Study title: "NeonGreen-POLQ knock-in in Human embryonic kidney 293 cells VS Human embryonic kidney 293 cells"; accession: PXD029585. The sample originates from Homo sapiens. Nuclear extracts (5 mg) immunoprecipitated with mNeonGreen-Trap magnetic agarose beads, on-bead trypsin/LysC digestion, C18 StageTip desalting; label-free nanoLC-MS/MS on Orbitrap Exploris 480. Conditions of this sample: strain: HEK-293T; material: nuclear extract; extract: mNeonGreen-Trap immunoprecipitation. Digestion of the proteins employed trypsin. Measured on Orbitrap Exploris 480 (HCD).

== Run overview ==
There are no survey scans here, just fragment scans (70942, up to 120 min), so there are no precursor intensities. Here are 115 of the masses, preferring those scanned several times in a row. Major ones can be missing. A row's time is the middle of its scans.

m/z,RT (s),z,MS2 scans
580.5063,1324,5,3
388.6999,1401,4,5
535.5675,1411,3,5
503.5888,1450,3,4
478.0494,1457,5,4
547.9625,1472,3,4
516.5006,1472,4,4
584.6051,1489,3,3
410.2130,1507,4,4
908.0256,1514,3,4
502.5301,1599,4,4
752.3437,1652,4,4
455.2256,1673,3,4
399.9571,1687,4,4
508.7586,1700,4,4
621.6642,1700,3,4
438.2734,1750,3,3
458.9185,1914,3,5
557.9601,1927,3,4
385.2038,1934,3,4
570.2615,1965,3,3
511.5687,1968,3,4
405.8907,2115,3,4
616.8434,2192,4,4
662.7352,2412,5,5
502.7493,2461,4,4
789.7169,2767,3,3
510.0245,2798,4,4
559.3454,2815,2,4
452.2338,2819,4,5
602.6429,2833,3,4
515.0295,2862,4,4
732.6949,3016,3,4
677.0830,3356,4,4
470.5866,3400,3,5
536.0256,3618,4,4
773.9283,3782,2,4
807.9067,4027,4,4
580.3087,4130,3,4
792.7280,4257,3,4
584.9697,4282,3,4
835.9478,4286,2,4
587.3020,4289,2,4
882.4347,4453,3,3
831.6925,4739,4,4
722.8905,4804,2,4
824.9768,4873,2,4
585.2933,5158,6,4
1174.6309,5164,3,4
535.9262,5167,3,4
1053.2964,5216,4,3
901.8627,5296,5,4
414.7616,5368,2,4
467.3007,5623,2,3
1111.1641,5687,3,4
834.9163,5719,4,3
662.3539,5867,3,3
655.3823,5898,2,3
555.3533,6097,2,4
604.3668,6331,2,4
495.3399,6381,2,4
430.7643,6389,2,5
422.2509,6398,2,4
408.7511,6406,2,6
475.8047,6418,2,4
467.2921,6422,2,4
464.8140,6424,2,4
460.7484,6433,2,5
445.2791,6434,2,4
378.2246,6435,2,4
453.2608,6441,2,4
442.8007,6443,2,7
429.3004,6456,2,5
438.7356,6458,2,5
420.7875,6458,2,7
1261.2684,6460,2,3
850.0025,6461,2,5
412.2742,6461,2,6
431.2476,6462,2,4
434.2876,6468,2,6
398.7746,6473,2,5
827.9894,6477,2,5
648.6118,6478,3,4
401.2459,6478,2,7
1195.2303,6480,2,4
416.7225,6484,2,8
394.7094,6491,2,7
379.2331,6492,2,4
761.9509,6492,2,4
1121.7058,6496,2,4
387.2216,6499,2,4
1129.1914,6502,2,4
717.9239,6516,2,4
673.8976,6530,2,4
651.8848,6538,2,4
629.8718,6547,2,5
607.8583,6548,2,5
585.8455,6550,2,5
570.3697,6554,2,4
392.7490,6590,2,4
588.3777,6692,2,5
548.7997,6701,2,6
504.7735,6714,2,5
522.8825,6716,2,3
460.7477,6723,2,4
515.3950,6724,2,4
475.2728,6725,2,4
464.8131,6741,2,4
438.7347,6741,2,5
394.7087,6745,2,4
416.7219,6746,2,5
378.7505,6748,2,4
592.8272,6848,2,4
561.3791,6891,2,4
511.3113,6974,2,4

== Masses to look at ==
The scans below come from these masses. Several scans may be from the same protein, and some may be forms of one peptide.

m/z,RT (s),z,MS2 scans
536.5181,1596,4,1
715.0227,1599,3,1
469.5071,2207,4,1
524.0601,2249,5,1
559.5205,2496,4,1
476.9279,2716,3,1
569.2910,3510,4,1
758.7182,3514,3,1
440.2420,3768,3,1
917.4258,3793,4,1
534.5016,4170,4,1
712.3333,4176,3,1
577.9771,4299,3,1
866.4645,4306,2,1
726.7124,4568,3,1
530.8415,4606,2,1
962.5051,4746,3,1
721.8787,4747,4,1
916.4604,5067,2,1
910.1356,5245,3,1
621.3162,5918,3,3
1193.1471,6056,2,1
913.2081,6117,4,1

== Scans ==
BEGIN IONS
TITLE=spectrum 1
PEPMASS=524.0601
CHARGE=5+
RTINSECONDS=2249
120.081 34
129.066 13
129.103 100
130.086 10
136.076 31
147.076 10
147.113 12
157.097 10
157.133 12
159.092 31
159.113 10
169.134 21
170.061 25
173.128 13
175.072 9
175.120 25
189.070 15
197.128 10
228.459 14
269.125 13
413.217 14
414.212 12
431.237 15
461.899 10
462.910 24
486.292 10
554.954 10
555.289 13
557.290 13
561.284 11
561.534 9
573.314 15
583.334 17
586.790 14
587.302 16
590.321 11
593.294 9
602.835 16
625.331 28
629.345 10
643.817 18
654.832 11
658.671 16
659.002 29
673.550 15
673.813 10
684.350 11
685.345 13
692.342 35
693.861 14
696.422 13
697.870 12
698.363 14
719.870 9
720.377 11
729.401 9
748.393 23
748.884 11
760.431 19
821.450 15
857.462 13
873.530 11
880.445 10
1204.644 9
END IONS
Fragment matches: 136.076 immonium Y; 175.120 y1; 189.070 b2; 554.954 y14^3+; 555.289 y14^3+ 13C; 593.294 y15^3+; 602.835 y10^2+; 658.671 y17^3+; 659.002 y17^3+ 13C; 684.350 y11^2+; 719.870 y12^2+; 720.377 y12^2+ 13C; 729.401 y6; 857.462 y7; 880.445 y15-18^2+; 1204.644 y10
Peptide call: MGVSPGNPVDSHAYPHIQNSKQPR, probability 0.90
Source protein: BCL-6 corepressor (BCOR, Q6W2J9)

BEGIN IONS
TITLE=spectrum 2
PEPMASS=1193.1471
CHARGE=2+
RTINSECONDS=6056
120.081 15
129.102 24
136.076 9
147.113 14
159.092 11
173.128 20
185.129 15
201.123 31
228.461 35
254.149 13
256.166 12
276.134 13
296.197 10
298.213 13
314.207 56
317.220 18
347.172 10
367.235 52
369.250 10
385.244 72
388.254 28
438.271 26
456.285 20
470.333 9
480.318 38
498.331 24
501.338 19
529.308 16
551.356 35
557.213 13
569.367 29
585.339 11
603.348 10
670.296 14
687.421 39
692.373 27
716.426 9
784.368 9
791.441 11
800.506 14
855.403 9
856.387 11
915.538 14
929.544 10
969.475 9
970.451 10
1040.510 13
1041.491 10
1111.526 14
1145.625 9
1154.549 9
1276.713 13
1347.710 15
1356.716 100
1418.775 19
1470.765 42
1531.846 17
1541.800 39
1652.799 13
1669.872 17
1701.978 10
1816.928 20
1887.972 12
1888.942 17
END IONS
Fragment matches: 120.081 immonium F; 129.102 y1-18; 147.113 y1; 159.092 immonium W; 173.128 a2; 185.129 internal LA; 201.123 b2; 256.166 internal ALA; 276.134 internal FQ; 296.197 b3-18; 298.213 internal ILA; 314.207 b3; 317.220 y3; 347.172 internal AFQ; 367.235 b4-18; 369.250 internal LALA; 385.244 b4; 388.254 y4; 470.333 a5; 480.318 b5-18; 498.331 b5; 501.338 y5; 551.356 b6-18; 569.367 b6; 687.421 y6; 716.426 b7; 800.506 y7; 915.538 b9; 929.544 y8; 1145.625 y10; 1356.716 y12; 1470.765 y13; 1541.800 y14; 1669.872 y15; 1816.928 y16; 1887.972 y17
Peptide call: SILALAFQANPNSEEIWLAAVK, probability 0.99
Source protein: Pre-mRNA-processing factor 6 (PRPF6, O94906)

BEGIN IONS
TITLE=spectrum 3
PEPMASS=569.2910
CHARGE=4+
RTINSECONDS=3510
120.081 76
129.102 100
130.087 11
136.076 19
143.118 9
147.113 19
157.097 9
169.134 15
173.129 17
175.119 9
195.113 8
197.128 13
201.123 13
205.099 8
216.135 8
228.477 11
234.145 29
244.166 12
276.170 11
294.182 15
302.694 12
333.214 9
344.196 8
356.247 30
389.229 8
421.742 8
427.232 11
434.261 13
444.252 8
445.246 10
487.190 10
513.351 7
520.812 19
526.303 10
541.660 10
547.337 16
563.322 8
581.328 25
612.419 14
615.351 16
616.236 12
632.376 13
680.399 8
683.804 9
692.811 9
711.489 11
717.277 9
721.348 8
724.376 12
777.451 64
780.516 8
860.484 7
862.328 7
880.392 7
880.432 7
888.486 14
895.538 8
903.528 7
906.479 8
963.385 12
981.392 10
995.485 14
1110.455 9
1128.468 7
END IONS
Fragment matches: 120.081 immonium F; 129.102 y1-18; 130.087 y1-17; 136.076 immonium Y; 147.113 y1; 173.129 a2; 201.123 b2; 216.135 y2-18; 234.145 y2; 333.214 y3; 344.196 internal PVF; 389.229 y7^2+; 434.261 y4; 444.252 y8-18^2+; 445.246 internal PVFT; 563.322 y5-18; 581.328 y5; 680.399 y6; 777.451 y7; 888.486 y8-17; 906.479 y15^2+
Peptide call: ISDFHETYTFKQPVFTVSK, probability 0.99
Source protein: BCL-6 corepressor (BCOR, Q6W2J9)

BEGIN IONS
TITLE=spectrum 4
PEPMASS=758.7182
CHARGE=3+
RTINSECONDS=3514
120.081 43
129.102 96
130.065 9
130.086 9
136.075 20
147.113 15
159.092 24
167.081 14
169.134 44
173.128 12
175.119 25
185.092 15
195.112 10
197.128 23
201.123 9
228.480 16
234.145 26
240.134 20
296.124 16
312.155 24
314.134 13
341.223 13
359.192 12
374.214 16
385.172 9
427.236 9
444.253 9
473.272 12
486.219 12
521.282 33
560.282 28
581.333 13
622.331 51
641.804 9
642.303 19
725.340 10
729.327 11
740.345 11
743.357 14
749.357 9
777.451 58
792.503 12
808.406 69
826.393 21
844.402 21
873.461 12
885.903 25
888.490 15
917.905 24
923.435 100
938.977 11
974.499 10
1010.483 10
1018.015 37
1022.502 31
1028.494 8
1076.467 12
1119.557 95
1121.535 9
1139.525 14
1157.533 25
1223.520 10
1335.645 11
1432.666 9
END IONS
Same neutral mass as scan 3, at another charge and at about the same time. Shared peaks include that scan's b2, y1, y2, y5 and y7.
Fragment matches: 120.081 immonium F; 129.102 y1-18; 130.086 y1-17; 136.075 immonium Y; 147.113 y1; 173.128 a2; 201.123 b2; 234.145 y2; 444.253 y8-18^2+; 581.333 y5; 729.327 b6; 740.345 b12-18^2+; 749.357 b12^2+; 777.451 y7; 888.490 y8-17; 1076.467 b9-18; 1223.520 b10-18
Peptide call: ISDFHETYTFKQPVFTVSK, probability 0.90
Source protein: BCL-6 corepressor (BCOR, Q6W2J9)
Likely interfering peptide: EKTPSAETPSEPVDWTFAQR (3+), giving 175.119 y1; 359.192 b3; 374.214 y3; 521.282 y4; 622.331 y5; 743.357 b7; 808.406 y6; 844.402 b8; 923.435 y7; 1022.502 y8; 1028.494 b10; 1119.557 y9; 1157.533 b11

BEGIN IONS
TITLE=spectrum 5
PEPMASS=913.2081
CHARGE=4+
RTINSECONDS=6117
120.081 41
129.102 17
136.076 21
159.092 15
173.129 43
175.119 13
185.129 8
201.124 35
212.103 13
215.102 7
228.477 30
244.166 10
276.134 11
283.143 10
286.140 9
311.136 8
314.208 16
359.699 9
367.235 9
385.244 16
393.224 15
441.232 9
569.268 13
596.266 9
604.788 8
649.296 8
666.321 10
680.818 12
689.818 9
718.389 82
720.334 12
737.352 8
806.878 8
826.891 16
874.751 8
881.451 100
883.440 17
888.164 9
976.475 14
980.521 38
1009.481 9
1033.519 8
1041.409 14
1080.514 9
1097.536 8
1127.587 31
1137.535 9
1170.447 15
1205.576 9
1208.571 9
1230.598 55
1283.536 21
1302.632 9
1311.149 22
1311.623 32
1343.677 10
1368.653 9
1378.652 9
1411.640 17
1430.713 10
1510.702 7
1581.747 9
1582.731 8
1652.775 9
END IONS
Against scan 2, this peptide measures about 1264.52 Da heavier. The peaks in common include scan 2's b2, b3 and b4. Shifted by that mass: scan 2's y1 to 1411.640 (y11 here), y3 to 1581.747 (y13 here), y4 to 1652.775 (y14 here).
Fragment matches: 120.081 immonium F; 136.076 immonium Y; 159.092 immonium W; 173.129 a2; 175.119 y1; 201.124 b2; 314.208 b3; 367.235 b4-18; 385.244 b4; 596.266 y4; 826.891 y14^2+; 883.440 y15^2+; 976.475 y16^2+; 1041.409 y8; 1097.536 y18^2+; 1170.447 y9; 1205.576 y20^2+; 1283.536 y10; 1411.640 y11; 1510.702 y12; 1581.747 y13; 1652.775 y14
Peptide call: SILALAFQANPNSEEIWLAAVKLESENDEYER, probability 0.99
Source protein: Pre-mRNA-processing factor 6 (PRPF6, O94906)
Likely interfering peptide: YFAGNLASGGAAGATSLCFVYPLDFAR (3+), giving 393.224 y3; 666.321 b6; 718.389 y6; 881.451 y7; 980.521 y8; 1009.481 b11; 1080.514 b12; 1127.587 y9; 1137.535 b13; 1208.571 b14; 1230.598 y10; 1343.677 y11; 1430.713 y12

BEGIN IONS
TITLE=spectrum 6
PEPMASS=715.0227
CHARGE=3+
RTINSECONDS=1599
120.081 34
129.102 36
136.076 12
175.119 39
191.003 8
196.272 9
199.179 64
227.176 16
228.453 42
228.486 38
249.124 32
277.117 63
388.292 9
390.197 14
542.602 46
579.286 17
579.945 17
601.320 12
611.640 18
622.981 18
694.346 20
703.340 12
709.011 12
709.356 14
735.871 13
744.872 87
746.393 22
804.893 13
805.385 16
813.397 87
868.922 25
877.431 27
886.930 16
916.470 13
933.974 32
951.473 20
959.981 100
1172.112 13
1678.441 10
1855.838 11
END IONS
Fragment matches: 120.081 immonium F; 175.119 y1; 249.124 a2; 277.117 b2; 390.197 b3; 601.320 y9^2+; 622.981 y15^3+; 709.011 p-18^3+; 709.356 p-17^3+; 735.871 y12-18^2+; 744.872 y12^2+; 804.893 y13-17^2+; 813.397 b7; 868.922 y14-17^2+; 877.431 y14^2+; 933.974 y15^2+
Peptide call: FELQHGTEEQQEEVRKR, probability 0.90
Source protein: Pre-mRNA-processing factor 6 (PRPF6, O94906)

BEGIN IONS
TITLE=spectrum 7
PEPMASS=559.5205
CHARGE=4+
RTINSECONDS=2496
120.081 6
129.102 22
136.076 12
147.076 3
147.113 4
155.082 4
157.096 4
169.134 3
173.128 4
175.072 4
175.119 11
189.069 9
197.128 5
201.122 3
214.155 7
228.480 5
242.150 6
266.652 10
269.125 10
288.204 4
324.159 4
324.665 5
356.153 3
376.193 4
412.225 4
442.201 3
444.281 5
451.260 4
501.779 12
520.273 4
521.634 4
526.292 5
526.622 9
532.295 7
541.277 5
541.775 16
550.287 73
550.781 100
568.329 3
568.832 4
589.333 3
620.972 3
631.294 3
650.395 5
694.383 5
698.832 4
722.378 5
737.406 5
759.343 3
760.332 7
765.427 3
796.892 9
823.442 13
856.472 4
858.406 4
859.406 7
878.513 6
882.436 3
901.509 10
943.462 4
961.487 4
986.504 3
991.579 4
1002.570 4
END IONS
Compared with scan 1, the neutral mass is about 381.21 Da lighter. The peaks in common include scan 1's b2. Moved by the same mass, divided by the ion's charge: that scan's y10 to 823.442 (y7 here), y10^2+ to 412.225 (y7^2+ here).
Fragment matches: 129.102 y1-18; 136.076 immonium Y; 147.113 y1; 189.069 b2; 412.225 y7^2+; 520.273 y9-18^2+; 589.333 y5; 620.972 y17^3+; 698.832 y12^2+; 796.892 y14^2+; 823.442 y7; 882.436 y16^2+; 986.504 y8
Peptide call: MGVSPGNPVDSHAYPHIQNSK, probability 0.90
Source protein: BCL-6 corepressor (BCOR, Q6W2J9)

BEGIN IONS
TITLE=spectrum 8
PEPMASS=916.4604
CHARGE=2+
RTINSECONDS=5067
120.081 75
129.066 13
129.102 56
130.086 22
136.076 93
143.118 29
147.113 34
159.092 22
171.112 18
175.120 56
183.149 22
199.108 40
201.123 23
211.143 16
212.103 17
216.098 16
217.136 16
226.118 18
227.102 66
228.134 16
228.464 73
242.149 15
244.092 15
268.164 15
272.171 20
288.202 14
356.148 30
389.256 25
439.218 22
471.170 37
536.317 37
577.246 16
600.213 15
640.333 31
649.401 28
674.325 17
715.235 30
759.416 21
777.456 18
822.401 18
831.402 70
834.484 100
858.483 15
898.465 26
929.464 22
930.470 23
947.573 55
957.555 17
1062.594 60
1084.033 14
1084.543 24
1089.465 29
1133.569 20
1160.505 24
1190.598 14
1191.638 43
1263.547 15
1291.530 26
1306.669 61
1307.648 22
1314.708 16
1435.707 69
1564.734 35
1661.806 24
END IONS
Fragment matches: 120.081 immonium F; 143.118 a2; 171.112 b2; 175.120 y1; 183.149 internal LP-28; 199.108 internal PE-28; 211.143 internal LP; 227.102 internal PE; 242.149 internal QI; 268.164 b3; 288.202 y2; 389.256 y3; 471.170 internal PEED; 536.317 y4; 600.213 internal PEEDE; 649.401 y5; 777.456 y6; 822.401 y14-18^2+; 831.402 y14^2+; 834.484 y7; 947.573 y8; 1062.594 y9; 1191.638 y10; 1306.669 y11; 1435.707 y12; 1564.734 y13; 1661.806 y14
Peptide call: GLPEEDEDLGQIFTIR, probability 0.99
Source protein: Zinc finger homeobox protein 3 (ZFHX3, Q15911)

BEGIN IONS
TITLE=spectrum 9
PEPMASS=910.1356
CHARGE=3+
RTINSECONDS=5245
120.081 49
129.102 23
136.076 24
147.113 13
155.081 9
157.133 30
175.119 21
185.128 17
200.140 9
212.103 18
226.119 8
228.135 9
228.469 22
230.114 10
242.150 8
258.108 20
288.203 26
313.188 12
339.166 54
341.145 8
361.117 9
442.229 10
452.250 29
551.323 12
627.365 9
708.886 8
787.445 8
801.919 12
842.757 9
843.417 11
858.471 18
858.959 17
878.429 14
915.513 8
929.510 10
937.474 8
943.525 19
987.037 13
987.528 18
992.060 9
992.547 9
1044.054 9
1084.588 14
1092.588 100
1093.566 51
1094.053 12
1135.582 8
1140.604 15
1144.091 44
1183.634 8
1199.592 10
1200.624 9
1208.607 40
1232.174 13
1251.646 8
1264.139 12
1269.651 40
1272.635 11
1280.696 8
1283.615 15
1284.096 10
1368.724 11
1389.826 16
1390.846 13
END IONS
Fragment matches: 120.081 immonium F; 157.133 a2; 175.119 y1; 185.128 b2; 212.103 internal PN; 226.119 internal PQ; 230.114 internal QE-28; 242.150 internal LQ; 258.108 internal QE; 313.188 b3; 361.117 internal QEC; 442.229 b4; 627.365 y5; 708.886 y12^2+; 801.919 y13^2+; 858.471 y14^2+; 943.525 y16^2+; 987.037 y17^2+; 1044.054 y18^2+; 1092.588 y19^2+; 1135.582 y20-17^2+; 1144.091 y20^2+; 1199.592 y21-18^2+; 1208.607 y21^2+; 1264.139 y22-17^2+; 1272.635 y22^2+
Peptide call: ALQECPNSGILWSEAIFLEARPQR, probability 0.99
Source protein: Pre-mRNA-processing factor 6 (PRPF6, O94906)

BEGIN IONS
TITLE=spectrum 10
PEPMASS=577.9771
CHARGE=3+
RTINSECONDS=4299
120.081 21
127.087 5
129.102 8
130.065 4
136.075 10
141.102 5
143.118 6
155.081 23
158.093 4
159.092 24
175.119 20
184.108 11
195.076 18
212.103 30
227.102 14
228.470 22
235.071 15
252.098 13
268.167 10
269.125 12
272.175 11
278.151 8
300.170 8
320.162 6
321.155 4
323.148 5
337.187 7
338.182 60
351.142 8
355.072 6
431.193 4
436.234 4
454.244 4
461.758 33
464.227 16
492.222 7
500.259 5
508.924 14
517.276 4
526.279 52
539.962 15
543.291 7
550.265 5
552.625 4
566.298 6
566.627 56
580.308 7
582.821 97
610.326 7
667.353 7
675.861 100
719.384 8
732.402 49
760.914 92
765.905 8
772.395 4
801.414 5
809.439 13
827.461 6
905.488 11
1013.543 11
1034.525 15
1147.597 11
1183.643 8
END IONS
Fragment matches: 127.087 internal PG-28; 136.075 immonium Y; 155.081 internal PG; 158.093 y1-17; 159.092 immonium W; 175.119 y1; 184.108 a2; 195.076 b2-17; 212.103 b2; 252.098 b3-17; 268.167 internal PGL; 269.125 b3; 272.175 internal LW-28; 300.170 internal LW; 321.155 y2-17; 338.182 y2; 454.244 internal PGLW; 461.758 y7^2+; 517.276 y8-18^2+; 526.279 y8^2+; 539.962 y13^3+; 580.308 y4; 582.821 y9^2+; 667.353 y10-17^2+; 675.861 y10^2+; 719.384 y5-17; 732.402 y11^2+; 760.914 y12^2+; 809.439 y13^2+; 905.488 y7-17; 1034.525 y8-17
Peptide call: NPGLWLESVRLEYR, probability 0.99
Source protein: Pre-mRNA-processing factor 6 (PRPF6, O94906)

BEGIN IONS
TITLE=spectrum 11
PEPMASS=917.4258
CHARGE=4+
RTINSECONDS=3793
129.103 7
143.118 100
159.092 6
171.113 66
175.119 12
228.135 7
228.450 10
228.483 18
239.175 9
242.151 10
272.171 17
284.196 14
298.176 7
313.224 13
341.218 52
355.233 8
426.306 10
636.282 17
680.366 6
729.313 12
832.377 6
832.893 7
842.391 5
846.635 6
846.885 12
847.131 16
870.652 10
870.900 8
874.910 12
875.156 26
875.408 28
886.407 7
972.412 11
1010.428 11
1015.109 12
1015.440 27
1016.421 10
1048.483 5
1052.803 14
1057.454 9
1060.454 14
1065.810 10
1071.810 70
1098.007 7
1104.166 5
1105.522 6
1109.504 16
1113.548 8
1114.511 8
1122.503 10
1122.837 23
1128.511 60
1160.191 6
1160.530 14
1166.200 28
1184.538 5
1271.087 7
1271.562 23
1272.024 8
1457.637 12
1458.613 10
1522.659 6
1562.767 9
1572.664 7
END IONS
Fragment matches: 143.118 a2; 159.092 immonium W; 171.113 b2; 175.119 y1; 228.135 internal GIG; 284.196 b3; 341.218 b4; 846.635 y30^4+; 846.885 y30^4+ 13C; 847.131 y30^4+ 13C2; 874.910 y31^4+; 875.156 y31^4+ 13C; 875.408 y31^4+ 13C2; 1015.109 y26^3+; 1015.440 y26^3+ 13C; 1052.803 y27^3+; 1060.454 y19^2+; 1071.810 y28^3+; 1109.504 y29^3+; 1113.548 b19^2+; 1128.511 y30^3+; 1166.200 y31^3+; 1271.087 y22^2+; 1457.637 y25^2+
Peptide call: AVIGIGIEEEDRKHTWM(ox)EDAD(-h2o)SCVAHNALECAR, probability 0.10 or AVIGIGIEEEDRKHTWM(ox)EDADS(-h2o)CVAHNALECAR, probability 0.10 or AVIGIGIEEEDRKHTWM(ox)EDADSCVAHNALE(-h2o)CAR, probability 0.10
Source protein: Pre-mRNA-processing factor 6 (PRPF6, O94906), if the peptide is right

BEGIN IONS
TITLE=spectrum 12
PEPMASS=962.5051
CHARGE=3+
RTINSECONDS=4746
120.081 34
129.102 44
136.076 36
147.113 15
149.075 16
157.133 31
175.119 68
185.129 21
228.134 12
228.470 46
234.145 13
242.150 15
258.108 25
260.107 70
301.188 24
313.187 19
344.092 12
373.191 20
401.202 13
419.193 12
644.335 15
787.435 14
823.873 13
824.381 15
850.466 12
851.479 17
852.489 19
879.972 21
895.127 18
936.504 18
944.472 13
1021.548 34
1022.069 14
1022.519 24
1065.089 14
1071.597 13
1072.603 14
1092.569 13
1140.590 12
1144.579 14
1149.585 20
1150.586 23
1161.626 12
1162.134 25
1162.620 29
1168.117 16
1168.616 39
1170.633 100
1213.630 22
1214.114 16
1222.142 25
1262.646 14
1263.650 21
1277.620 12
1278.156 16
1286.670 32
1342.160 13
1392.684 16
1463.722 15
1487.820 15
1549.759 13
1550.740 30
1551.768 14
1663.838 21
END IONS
Fragment matches: 120.081 immonium F; 157.133 a2; 175.119 y1; 185.129 b2; 313.187 b3; 401.202 internal SEAI; 879.972 y14^2+; 936.504 y15^2+; 1065.089 y18^2+; 1161.626 y20-18^2+; 1162.134 y20-17^2+; 1170.633 y20^2+; 1213.630 b22^2+; 1222.142 y21^2+; 1277.620 b23^2+; 1278.156 y22-17^2+; 1286.670 y22^2+; 1342.160 y23-17^2+
Peptide call: ALQECPNSGILWSEAIFLEARPQRR isolated at M+1, probability 0.90
Source protein: Pre-mRNA-processing factor 6 (PRPF6, O94906)

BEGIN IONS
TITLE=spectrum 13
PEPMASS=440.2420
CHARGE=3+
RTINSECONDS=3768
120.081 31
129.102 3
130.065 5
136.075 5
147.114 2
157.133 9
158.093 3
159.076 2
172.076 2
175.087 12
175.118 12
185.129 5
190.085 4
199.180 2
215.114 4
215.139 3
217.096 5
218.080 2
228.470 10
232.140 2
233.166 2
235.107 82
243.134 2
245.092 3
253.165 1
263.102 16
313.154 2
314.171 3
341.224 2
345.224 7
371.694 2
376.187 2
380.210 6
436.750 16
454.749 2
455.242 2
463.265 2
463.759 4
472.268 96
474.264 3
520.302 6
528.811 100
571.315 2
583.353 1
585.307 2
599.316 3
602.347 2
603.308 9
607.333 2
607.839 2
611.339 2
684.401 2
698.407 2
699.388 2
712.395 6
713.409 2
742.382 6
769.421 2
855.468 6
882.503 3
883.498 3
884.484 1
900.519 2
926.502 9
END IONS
Fragment matches: 120.081 immonium F; 157.133 internal IA-28; 158.093 y1-17; 175.118 y1; 185.129 internal IA; 215.114 y2-17; 215.139 internal EL-28; 232.140 y2; 235.107 a2; 243.134 internal EL; 245.092 b2-18; 263.102 b2; 345.224 y3; 371.694 y6-17^2+; 376.187 b3; 380.210 y6^2+; 436.750 y7^2+; 463.265 y8-18^2+; 463.759 y8-17^2+; 472.268 y8^2+; 474.264 y4; 520.302 y9-17^2+; 528.811 y9^2+; 602.347 y10^2+; 603.308 y5; 742.382 y6-17; 855.468 y7-17; 926.502 y8-17
Peptide call: DFIALREELGR, probability 0.99
Source protein: BCL-6 corepressor (BCOR, Q6W2J9)

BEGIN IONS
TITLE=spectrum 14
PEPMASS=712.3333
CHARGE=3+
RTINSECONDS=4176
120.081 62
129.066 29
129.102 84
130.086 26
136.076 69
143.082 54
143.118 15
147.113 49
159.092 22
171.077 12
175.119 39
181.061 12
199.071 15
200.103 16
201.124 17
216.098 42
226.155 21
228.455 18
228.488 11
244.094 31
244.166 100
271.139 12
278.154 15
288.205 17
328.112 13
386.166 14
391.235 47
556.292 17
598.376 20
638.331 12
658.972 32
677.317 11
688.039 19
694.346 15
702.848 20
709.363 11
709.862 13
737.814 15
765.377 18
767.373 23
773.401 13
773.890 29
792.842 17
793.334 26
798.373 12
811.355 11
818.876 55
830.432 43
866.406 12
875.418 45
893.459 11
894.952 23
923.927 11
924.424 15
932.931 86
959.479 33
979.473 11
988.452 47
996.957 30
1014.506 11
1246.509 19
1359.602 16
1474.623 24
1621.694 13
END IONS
Fragment matches: 120.081 immonium F; 129.102 y1-18; 130.086 y1-17; 136.076 immonium Y; 143.082 b2; 147.113 y1; 200.103 internal AQ; 216.098 internal QD-28; 226.155 y2-18; 244.094 internal QD; 244.166 y2; 271.139 b3; 386.166 b4; 391.235 y3; 638.331 y10^2+; 702.848 y11^2+; 767.373 y12^2+; 798.373 y6; 818.876 y13^2+; 866.406 y14-18^2+; 875.418 y14^2+; 923.927 y15-18^2+; 924.424 y15-17^2+; 932.931 y15^2+; 988.452 y16-17^2+; 996.957 y16^2+
Peptide call: AAQDLCEEALRHYEDFPK, probability 0.99
Source protein: Pre-mRNA-processing factor 6 (PRPF6, O94906)

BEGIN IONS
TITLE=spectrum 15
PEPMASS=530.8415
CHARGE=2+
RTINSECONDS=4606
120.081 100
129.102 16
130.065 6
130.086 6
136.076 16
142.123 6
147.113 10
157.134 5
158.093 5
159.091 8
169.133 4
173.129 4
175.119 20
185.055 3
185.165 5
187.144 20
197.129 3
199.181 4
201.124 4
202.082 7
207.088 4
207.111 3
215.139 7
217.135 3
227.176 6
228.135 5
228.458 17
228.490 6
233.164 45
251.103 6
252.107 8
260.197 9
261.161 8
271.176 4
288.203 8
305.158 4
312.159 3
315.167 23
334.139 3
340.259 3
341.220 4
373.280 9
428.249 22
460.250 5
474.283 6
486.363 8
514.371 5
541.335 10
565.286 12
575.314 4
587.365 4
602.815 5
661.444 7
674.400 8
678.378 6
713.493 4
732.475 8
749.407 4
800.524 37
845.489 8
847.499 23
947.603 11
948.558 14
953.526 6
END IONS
Fragment matches: 120.081 immonium F; 129.102 y1-18; 130.086 y1-17; 147.113 y1; 233.164 a2; 260.197 y2; 261.161 b2; 315.167 internal SNI; 340.259 internal ILI; 341.220 internal NIL; 373.280 y3; 428.249 internal SNIL; 486.363 y4; 575.314 b5; 713.493 y6; 800.524 y7; 947.603 y8
Peptide call: LFSNILILK, probability 0.99
Source protein: Zinc finger homeobox protein 3 (ZFHX3, Q15911)

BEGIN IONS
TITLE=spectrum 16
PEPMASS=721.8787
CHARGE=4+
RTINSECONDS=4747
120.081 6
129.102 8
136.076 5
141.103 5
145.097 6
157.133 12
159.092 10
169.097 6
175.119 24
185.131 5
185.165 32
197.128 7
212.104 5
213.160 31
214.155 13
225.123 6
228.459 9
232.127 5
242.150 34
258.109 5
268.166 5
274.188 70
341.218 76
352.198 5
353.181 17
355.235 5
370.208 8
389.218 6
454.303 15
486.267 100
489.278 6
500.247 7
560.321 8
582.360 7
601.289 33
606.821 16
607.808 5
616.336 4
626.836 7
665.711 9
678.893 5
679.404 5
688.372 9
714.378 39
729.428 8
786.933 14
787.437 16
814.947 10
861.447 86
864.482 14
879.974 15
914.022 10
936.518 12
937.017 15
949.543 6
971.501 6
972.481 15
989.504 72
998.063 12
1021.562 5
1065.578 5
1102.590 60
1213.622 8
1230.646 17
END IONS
Relative to scan 9, this peptide measures about 156.10 Da heavier. Recurring here: that scan's b2 and y1. Shifted by that mass, divided by the ion's charge: scan 9's y12^2+ to 786.933 (y13^2+ here), y13^2+ to 879.974 (y14^2+ here), y14^2+ to 936.518 (y15^2+ here), y16^2+ to 1021.562 (y17^2+ here).
Fragment matches: 120.081 immonium F; 157.133 a2; 159.092 immonium W; 175.119 y1; 185.131 b2; 678.893 y11^2+; 786.933 y13^2+; 787.437 y13^2+ 13C; 879.974 y14^2+; 936.518 y15^2+; 937.017 y15^2+ 13C; 1021.562 y17^2+; 1213.622 b22^2+
Peptide call: ALQECPNSGILWSEAIFLEARPQRR, probability 0.90
Source protein: Pre-mRNA-processing factor 6 (PRPF6, O94906)

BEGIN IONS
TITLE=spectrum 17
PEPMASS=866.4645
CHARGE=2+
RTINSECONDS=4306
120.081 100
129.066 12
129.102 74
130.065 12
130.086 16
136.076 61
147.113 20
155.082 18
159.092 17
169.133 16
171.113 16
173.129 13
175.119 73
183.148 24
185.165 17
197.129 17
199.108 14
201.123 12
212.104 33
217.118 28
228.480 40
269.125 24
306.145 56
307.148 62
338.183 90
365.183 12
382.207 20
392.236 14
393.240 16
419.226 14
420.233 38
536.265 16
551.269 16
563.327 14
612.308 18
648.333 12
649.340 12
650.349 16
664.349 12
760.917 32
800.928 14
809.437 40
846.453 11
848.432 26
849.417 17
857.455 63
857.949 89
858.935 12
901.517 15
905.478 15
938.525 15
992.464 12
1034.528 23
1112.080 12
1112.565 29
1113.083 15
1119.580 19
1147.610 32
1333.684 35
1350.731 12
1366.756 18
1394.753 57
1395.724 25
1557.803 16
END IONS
The same neutral mass as scan 10, at another charge and at about the same time. The peaks in common include scan 10's b2, b3, y1, y2, y12^2+ and y13^2+.
Fragment matches: 136.076 immonium Y; 155.082 internal PG; 159.092 immonium W; 171.113 internal GL; 175.119 y1; 212.104 b2; 269.125 b3; 338.183 y2; 365.183 b4-17; 382.207 b4; 551.269 b5-17; 664.349 b6-17; 760.917 y12^2+; 800.928 y13-17^2+; 809.437 y13^2+; 857.455 p-18^2+; 857.949 p-17^2+; 905.478 y7-17; 1034.528 y8-17; 1147.610 y9-17; 1333.684 y10-17; 1350.731 y10; 1366.756 a12; 1394.753 b12; 1557.803 b13
Peptide call: NPGLWLESVRLEYR, probability 0.90
Source protein: Pre-mRNA-processing factor 6 (PRPF6, O94906)

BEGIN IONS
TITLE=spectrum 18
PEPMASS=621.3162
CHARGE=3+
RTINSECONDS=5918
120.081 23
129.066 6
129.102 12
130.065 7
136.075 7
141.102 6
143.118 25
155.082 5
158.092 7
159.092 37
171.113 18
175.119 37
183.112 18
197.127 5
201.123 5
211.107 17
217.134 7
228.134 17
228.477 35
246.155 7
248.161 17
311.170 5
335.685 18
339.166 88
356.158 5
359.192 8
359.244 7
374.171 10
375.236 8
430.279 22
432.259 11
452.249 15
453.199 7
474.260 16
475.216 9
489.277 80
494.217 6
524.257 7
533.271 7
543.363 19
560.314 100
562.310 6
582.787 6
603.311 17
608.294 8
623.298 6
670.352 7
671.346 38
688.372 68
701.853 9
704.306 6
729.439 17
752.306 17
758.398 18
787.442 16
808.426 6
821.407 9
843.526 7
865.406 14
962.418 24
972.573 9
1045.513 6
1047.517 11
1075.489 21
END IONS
Fragment matches: 143.118 a2; 158.092 y1-17; 159.092 immonium W; 171.113 b2; 175.119 y1; 246.155 y2; 359.244 y3; 430.279 y4; 543.363 y5; 729.439 y6
Peptide call: AVECCPTSVELWLALAR isolated at M+1, probability 0.90
Source protein: Pre-mRNA-processing factor 6 (PRPF6, O94906)

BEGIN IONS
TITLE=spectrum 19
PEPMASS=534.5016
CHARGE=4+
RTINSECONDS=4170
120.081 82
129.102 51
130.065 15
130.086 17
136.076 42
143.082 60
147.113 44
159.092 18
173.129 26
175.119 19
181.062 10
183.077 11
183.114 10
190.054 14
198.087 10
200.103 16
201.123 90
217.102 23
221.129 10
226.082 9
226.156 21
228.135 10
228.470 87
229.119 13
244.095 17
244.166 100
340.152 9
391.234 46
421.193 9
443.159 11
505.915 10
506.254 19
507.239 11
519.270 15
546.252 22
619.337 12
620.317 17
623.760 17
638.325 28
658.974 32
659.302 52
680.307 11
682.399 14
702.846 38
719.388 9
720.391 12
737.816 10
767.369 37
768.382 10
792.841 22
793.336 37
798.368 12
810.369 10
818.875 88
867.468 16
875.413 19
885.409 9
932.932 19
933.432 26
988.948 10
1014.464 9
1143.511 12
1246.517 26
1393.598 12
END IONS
The same neutral mass as scan 14, in a different charge state and at about the same time. The peaks in common include that scan's y3, y6, y10^2+, y11^2+, y12^2+, y13^2+, y14^2+ and y15^2+.
Fragment matches: 120.081 immonium F; 129.102 y1-18; 130.086 y1-17; 136.076 immonium Y; 143.082 b2; 147.113 y1; 200.103 internal AQ; 201.123 internal DL-28; 217.102 internal LC; 226.156 y2-18; 229.119 internal DL; 244.095 internal QD; 244.166 y2; 391.234 y3; 546.252 y13^3+; 638.325 y10^2+; 702.846 y11^2+; 767.369 y12^2+; 798.368 y6; 810.369 y13-17^2+; 818.875 y13^2+; 875.413 y14^2+; 932.932 y15^2+; 933.432 y15^2+ 13C
Peptide call: AAQDLCEEALRHYEDFPK, probability 0.99
Source protein: Pre-mRNA-processing factor 6 (PRPF6, O94906)

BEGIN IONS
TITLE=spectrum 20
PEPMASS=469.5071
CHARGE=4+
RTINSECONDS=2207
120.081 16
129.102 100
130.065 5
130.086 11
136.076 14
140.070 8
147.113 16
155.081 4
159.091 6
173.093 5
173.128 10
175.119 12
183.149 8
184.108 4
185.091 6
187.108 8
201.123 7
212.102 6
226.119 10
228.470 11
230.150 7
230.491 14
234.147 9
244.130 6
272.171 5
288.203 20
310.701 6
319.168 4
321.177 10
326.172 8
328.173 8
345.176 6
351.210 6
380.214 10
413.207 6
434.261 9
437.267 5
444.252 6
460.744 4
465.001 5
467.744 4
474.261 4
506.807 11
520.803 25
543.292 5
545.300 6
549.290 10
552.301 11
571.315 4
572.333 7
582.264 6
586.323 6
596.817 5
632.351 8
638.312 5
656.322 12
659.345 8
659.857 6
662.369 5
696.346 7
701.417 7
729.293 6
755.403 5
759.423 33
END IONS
Fragment matches: 129.102 y1-18; 130.086 y1-17; 147.113 y1; 212.102 b2-18; 234.147 y2; 321.177 y3; 326.172 internal PLD; 328.173 b6-18^2+; 345.176 internal TKD; 380.214 y7^2+; 413.207 b4-17; 434.261 y4; 465.001 p-18^4+; 543.292 y10-18^2+; 549.290 y5; 552.301 y10^2+; 656.322 b6-17; 659.345 y12^2+; 662.369 y6; 755.403 b7-17; 759.423 y7
Peptide call: QTVTKDVTDKPLDLSSK, probability 0.99
Source protein: BCL-6 corepressor (BCOR, Q6W2J9)

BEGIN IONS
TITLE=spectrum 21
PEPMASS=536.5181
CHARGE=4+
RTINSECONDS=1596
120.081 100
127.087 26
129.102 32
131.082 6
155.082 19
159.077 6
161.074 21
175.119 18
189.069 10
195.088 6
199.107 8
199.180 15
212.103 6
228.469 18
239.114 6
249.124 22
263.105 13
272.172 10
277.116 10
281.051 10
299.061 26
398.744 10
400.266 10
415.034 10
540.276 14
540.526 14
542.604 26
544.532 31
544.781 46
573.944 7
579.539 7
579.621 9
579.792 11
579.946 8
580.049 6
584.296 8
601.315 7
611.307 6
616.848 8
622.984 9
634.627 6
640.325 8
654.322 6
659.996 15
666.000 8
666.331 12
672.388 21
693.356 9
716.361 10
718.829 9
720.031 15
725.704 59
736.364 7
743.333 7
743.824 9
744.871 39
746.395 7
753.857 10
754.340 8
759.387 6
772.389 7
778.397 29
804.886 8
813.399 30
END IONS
The same neutral mass as scan 6, at another charge and at about the same time. The peaks in common include that scan's b2, b7, y1, y9^2+, y12^2+ and y15^3+.
Fragment matches: 120.081 immonium F; 175.119 y1; 249.124 a2; 277.116 b2; 542.604 y13^3+; 601.315 y9^2+; 622.984 y15^3+; 666.000 y16^3+; 666.331 y16^3+ 13C; 716.361 y11^2+; 736.364 y12-17^2+; 744.871 y12^2+; 804.886 y13-17^2+; 813.399 b7
Peptide call: FELQHGTEEQQEEVRKR, probability 0.99
Source protein: Pre-mRNA-processing factor 6 (PRPF6, O94906)

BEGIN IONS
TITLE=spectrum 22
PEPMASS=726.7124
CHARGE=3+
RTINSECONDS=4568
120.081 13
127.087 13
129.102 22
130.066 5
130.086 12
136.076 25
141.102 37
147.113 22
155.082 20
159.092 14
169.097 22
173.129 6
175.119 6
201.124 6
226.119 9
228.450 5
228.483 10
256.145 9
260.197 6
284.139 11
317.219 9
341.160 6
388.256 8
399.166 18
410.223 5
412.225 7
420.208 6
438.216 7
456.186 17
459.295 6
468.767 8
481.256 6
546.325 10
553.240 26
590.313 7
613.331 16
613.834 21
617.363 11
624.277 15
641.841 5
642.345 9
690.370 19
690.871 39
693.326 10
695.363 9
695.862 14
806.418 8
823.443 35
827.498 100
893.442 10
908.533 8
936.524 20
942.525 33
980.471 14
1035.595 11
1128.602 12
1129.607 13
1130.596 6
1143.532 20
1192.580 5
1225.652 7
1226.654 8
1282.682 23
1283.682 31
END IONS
Fragment matches: 129.102 y1-18; 130.066 y2-17^2+; 130.086 y1-17; 136.076 immonium Y; 147.113 y1; 412.225 b8^2+; 420.208 y4; 438.216 y9-18^2+; 468.767 b9^2+; 590.313 y6; 693.326 y7; 806.418 y8; 823.443 b8; 893.442 y9; 908.533 a9; 936.524 b9; 980.471 y10; 1035.595 b10; 1143.532 y11
Peptide call: EGLRVPGNIVYSSLCGLGSEK, probability 0.99
Source protein: BCL-6 corepressor (BCOR, Q6W2J9)

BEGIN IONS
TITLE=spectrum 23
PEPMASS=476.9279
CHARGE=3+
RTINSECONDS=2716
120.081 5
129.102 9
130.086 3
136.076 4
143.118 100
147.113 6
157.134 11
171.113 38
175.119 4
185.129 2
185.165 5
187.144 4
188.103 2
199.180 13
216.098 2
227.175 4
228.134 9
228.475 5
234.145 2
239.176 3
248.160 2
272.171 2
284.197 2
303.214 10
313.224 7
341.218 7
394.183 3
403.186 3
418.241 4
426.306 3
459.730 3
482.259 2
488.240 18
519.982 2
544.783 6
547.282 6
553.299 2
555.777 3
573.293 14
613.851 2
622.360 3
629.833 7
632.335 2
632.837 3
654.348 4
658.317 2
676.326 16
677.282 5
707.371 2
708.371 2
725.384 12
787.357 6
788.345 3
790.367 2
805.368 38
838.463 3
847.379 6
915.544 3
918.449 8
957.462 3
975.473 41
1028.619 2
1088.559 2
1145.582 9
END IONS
Fragment matches: 129.102 y1-18; 130.086 y1-17; 143.118 a2; 147.113 y1; 171.113 b2; 228.134 internal GIG; 284.197 b3; 303.214 y2; 313.224 a4; 341.218 b4; 394.183 y6-18^2+; 403.186 y6^2+; 418.241 y3; 459.730 y7^2+; 488.240 y8^2+; 544.783 y9^2+; 547.282 y4; 573.293 y10^2+; 629.833 y11^2+; 658.317 y5-18; 676.326 y5; 787.357 y6-18; 788.345 y6-17; 805.368 y6; 918.449 y7; 957.462 y8-18; 975.473 y8; 1088.559 y9; 1145.582 y10
Peptide call: AVIGIGIEEEDRK, probability 0.99
Source protein: Pre-mRNA-processing factor 6 (PRPF6, O94906)
Likely interfering peptide: LLATASFTK (2+), giving 227.175 b2; 248.160 y2; 482.259 y4; 553.299 y5; 654.348 y6; 725.384 y7; 838.463 y8

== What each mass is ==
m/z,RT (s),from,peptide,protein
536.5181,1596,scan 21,FELQHGTEEQQEEVRKR,PRPF6
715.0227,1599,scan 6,FELQHGTEEQQEEVRKR,PRPF6
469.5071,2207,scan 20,QTVTKDVTDKPLDLSSK,BCOR
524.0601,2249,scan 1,MGVSPGNPVDSHAYPHIQNSKQPR,BCOR
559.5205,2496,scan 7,MGVSPGNPVDSHAYPHIQNSK,BCOR
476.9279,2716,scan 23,AVIGIGIEEEDRK,PRPF6
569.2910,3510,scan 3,ISDFHETYTFKQPVFTVSK,BCOR
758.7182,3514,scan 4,ISDFHETYTFKQPVFTVSK,BCOR
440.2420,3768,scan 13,DFIALREELGR,BCOR
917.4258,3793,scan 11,AVIGIGIEEEDRKHTWM(ox)EDAD(-h2o)SCVAHNALECAR (only a guess),"PRPF6, if the peptide is right"
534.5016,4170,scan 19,AAQDLCEEALRHYEDFPK,PRPF6
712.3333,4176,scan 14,AAQDLCEEALRHYEDFPK,PRPF6
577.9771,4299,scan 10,NPGLWLESVRLEYR,PRPF6
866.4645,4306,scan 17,NPGLWLESVRLEYR,PRPF6
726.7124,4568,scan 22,EGLRVPGNIVYSSLCGLGSEK,BCOR
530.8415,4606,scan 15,LFSNILILK,ZFHX3
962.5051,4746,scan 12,ALQECPNSGILWSEAIFLEARPQRR isolated at M+1,PRPF6
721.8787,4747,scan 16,ALQECPNSGILWSEAIFLEARPQRR,PRPF6
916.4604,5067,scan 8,GLPEEDEDLGQIFTIR,ZFHX3
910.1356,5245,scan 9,ALQECPNSGILWSEAIFLEARPQR,PRPF6
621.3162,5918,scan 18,AVECCPTSVELWLALAR isolated at M+1,PRPF6
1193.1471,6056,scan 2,SILALAFQANPNSEEIWLAAVK,PRPF6
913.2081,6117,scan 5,SILALAFQANPNSEEIWLAAVKLESENDEYER,PRPF6

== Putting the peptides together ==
- Scans 1, 3, 4, 7, 13, 20 and 22: 6 peptides of BCL-6 corepressor (BCOR, Q6W2J9). These scans cover residues 80-100, 291-314, 430-446 and 851-880 of its 1755 residues.
- Scans 2, 5, 6, 9, 10, 12, 14, 16, 17, 18, 19, 21 and 23: 9 peptides of Pre-mRNA-processing factor 6 (PRPF6, O94906). These scans cover residues 426-442, 528-540, 629-660, 693-710, 776-789, 803-827 and 884-900 of its 941 residues. Scan 11 may belong here too.
- Scans 8 and 15: 2 peptides of Zinc finger homeobox protein 3 (ZFHX3, Q15911). These scans cover residues 1127-1142 and 1991-1999 of its 3703 residues.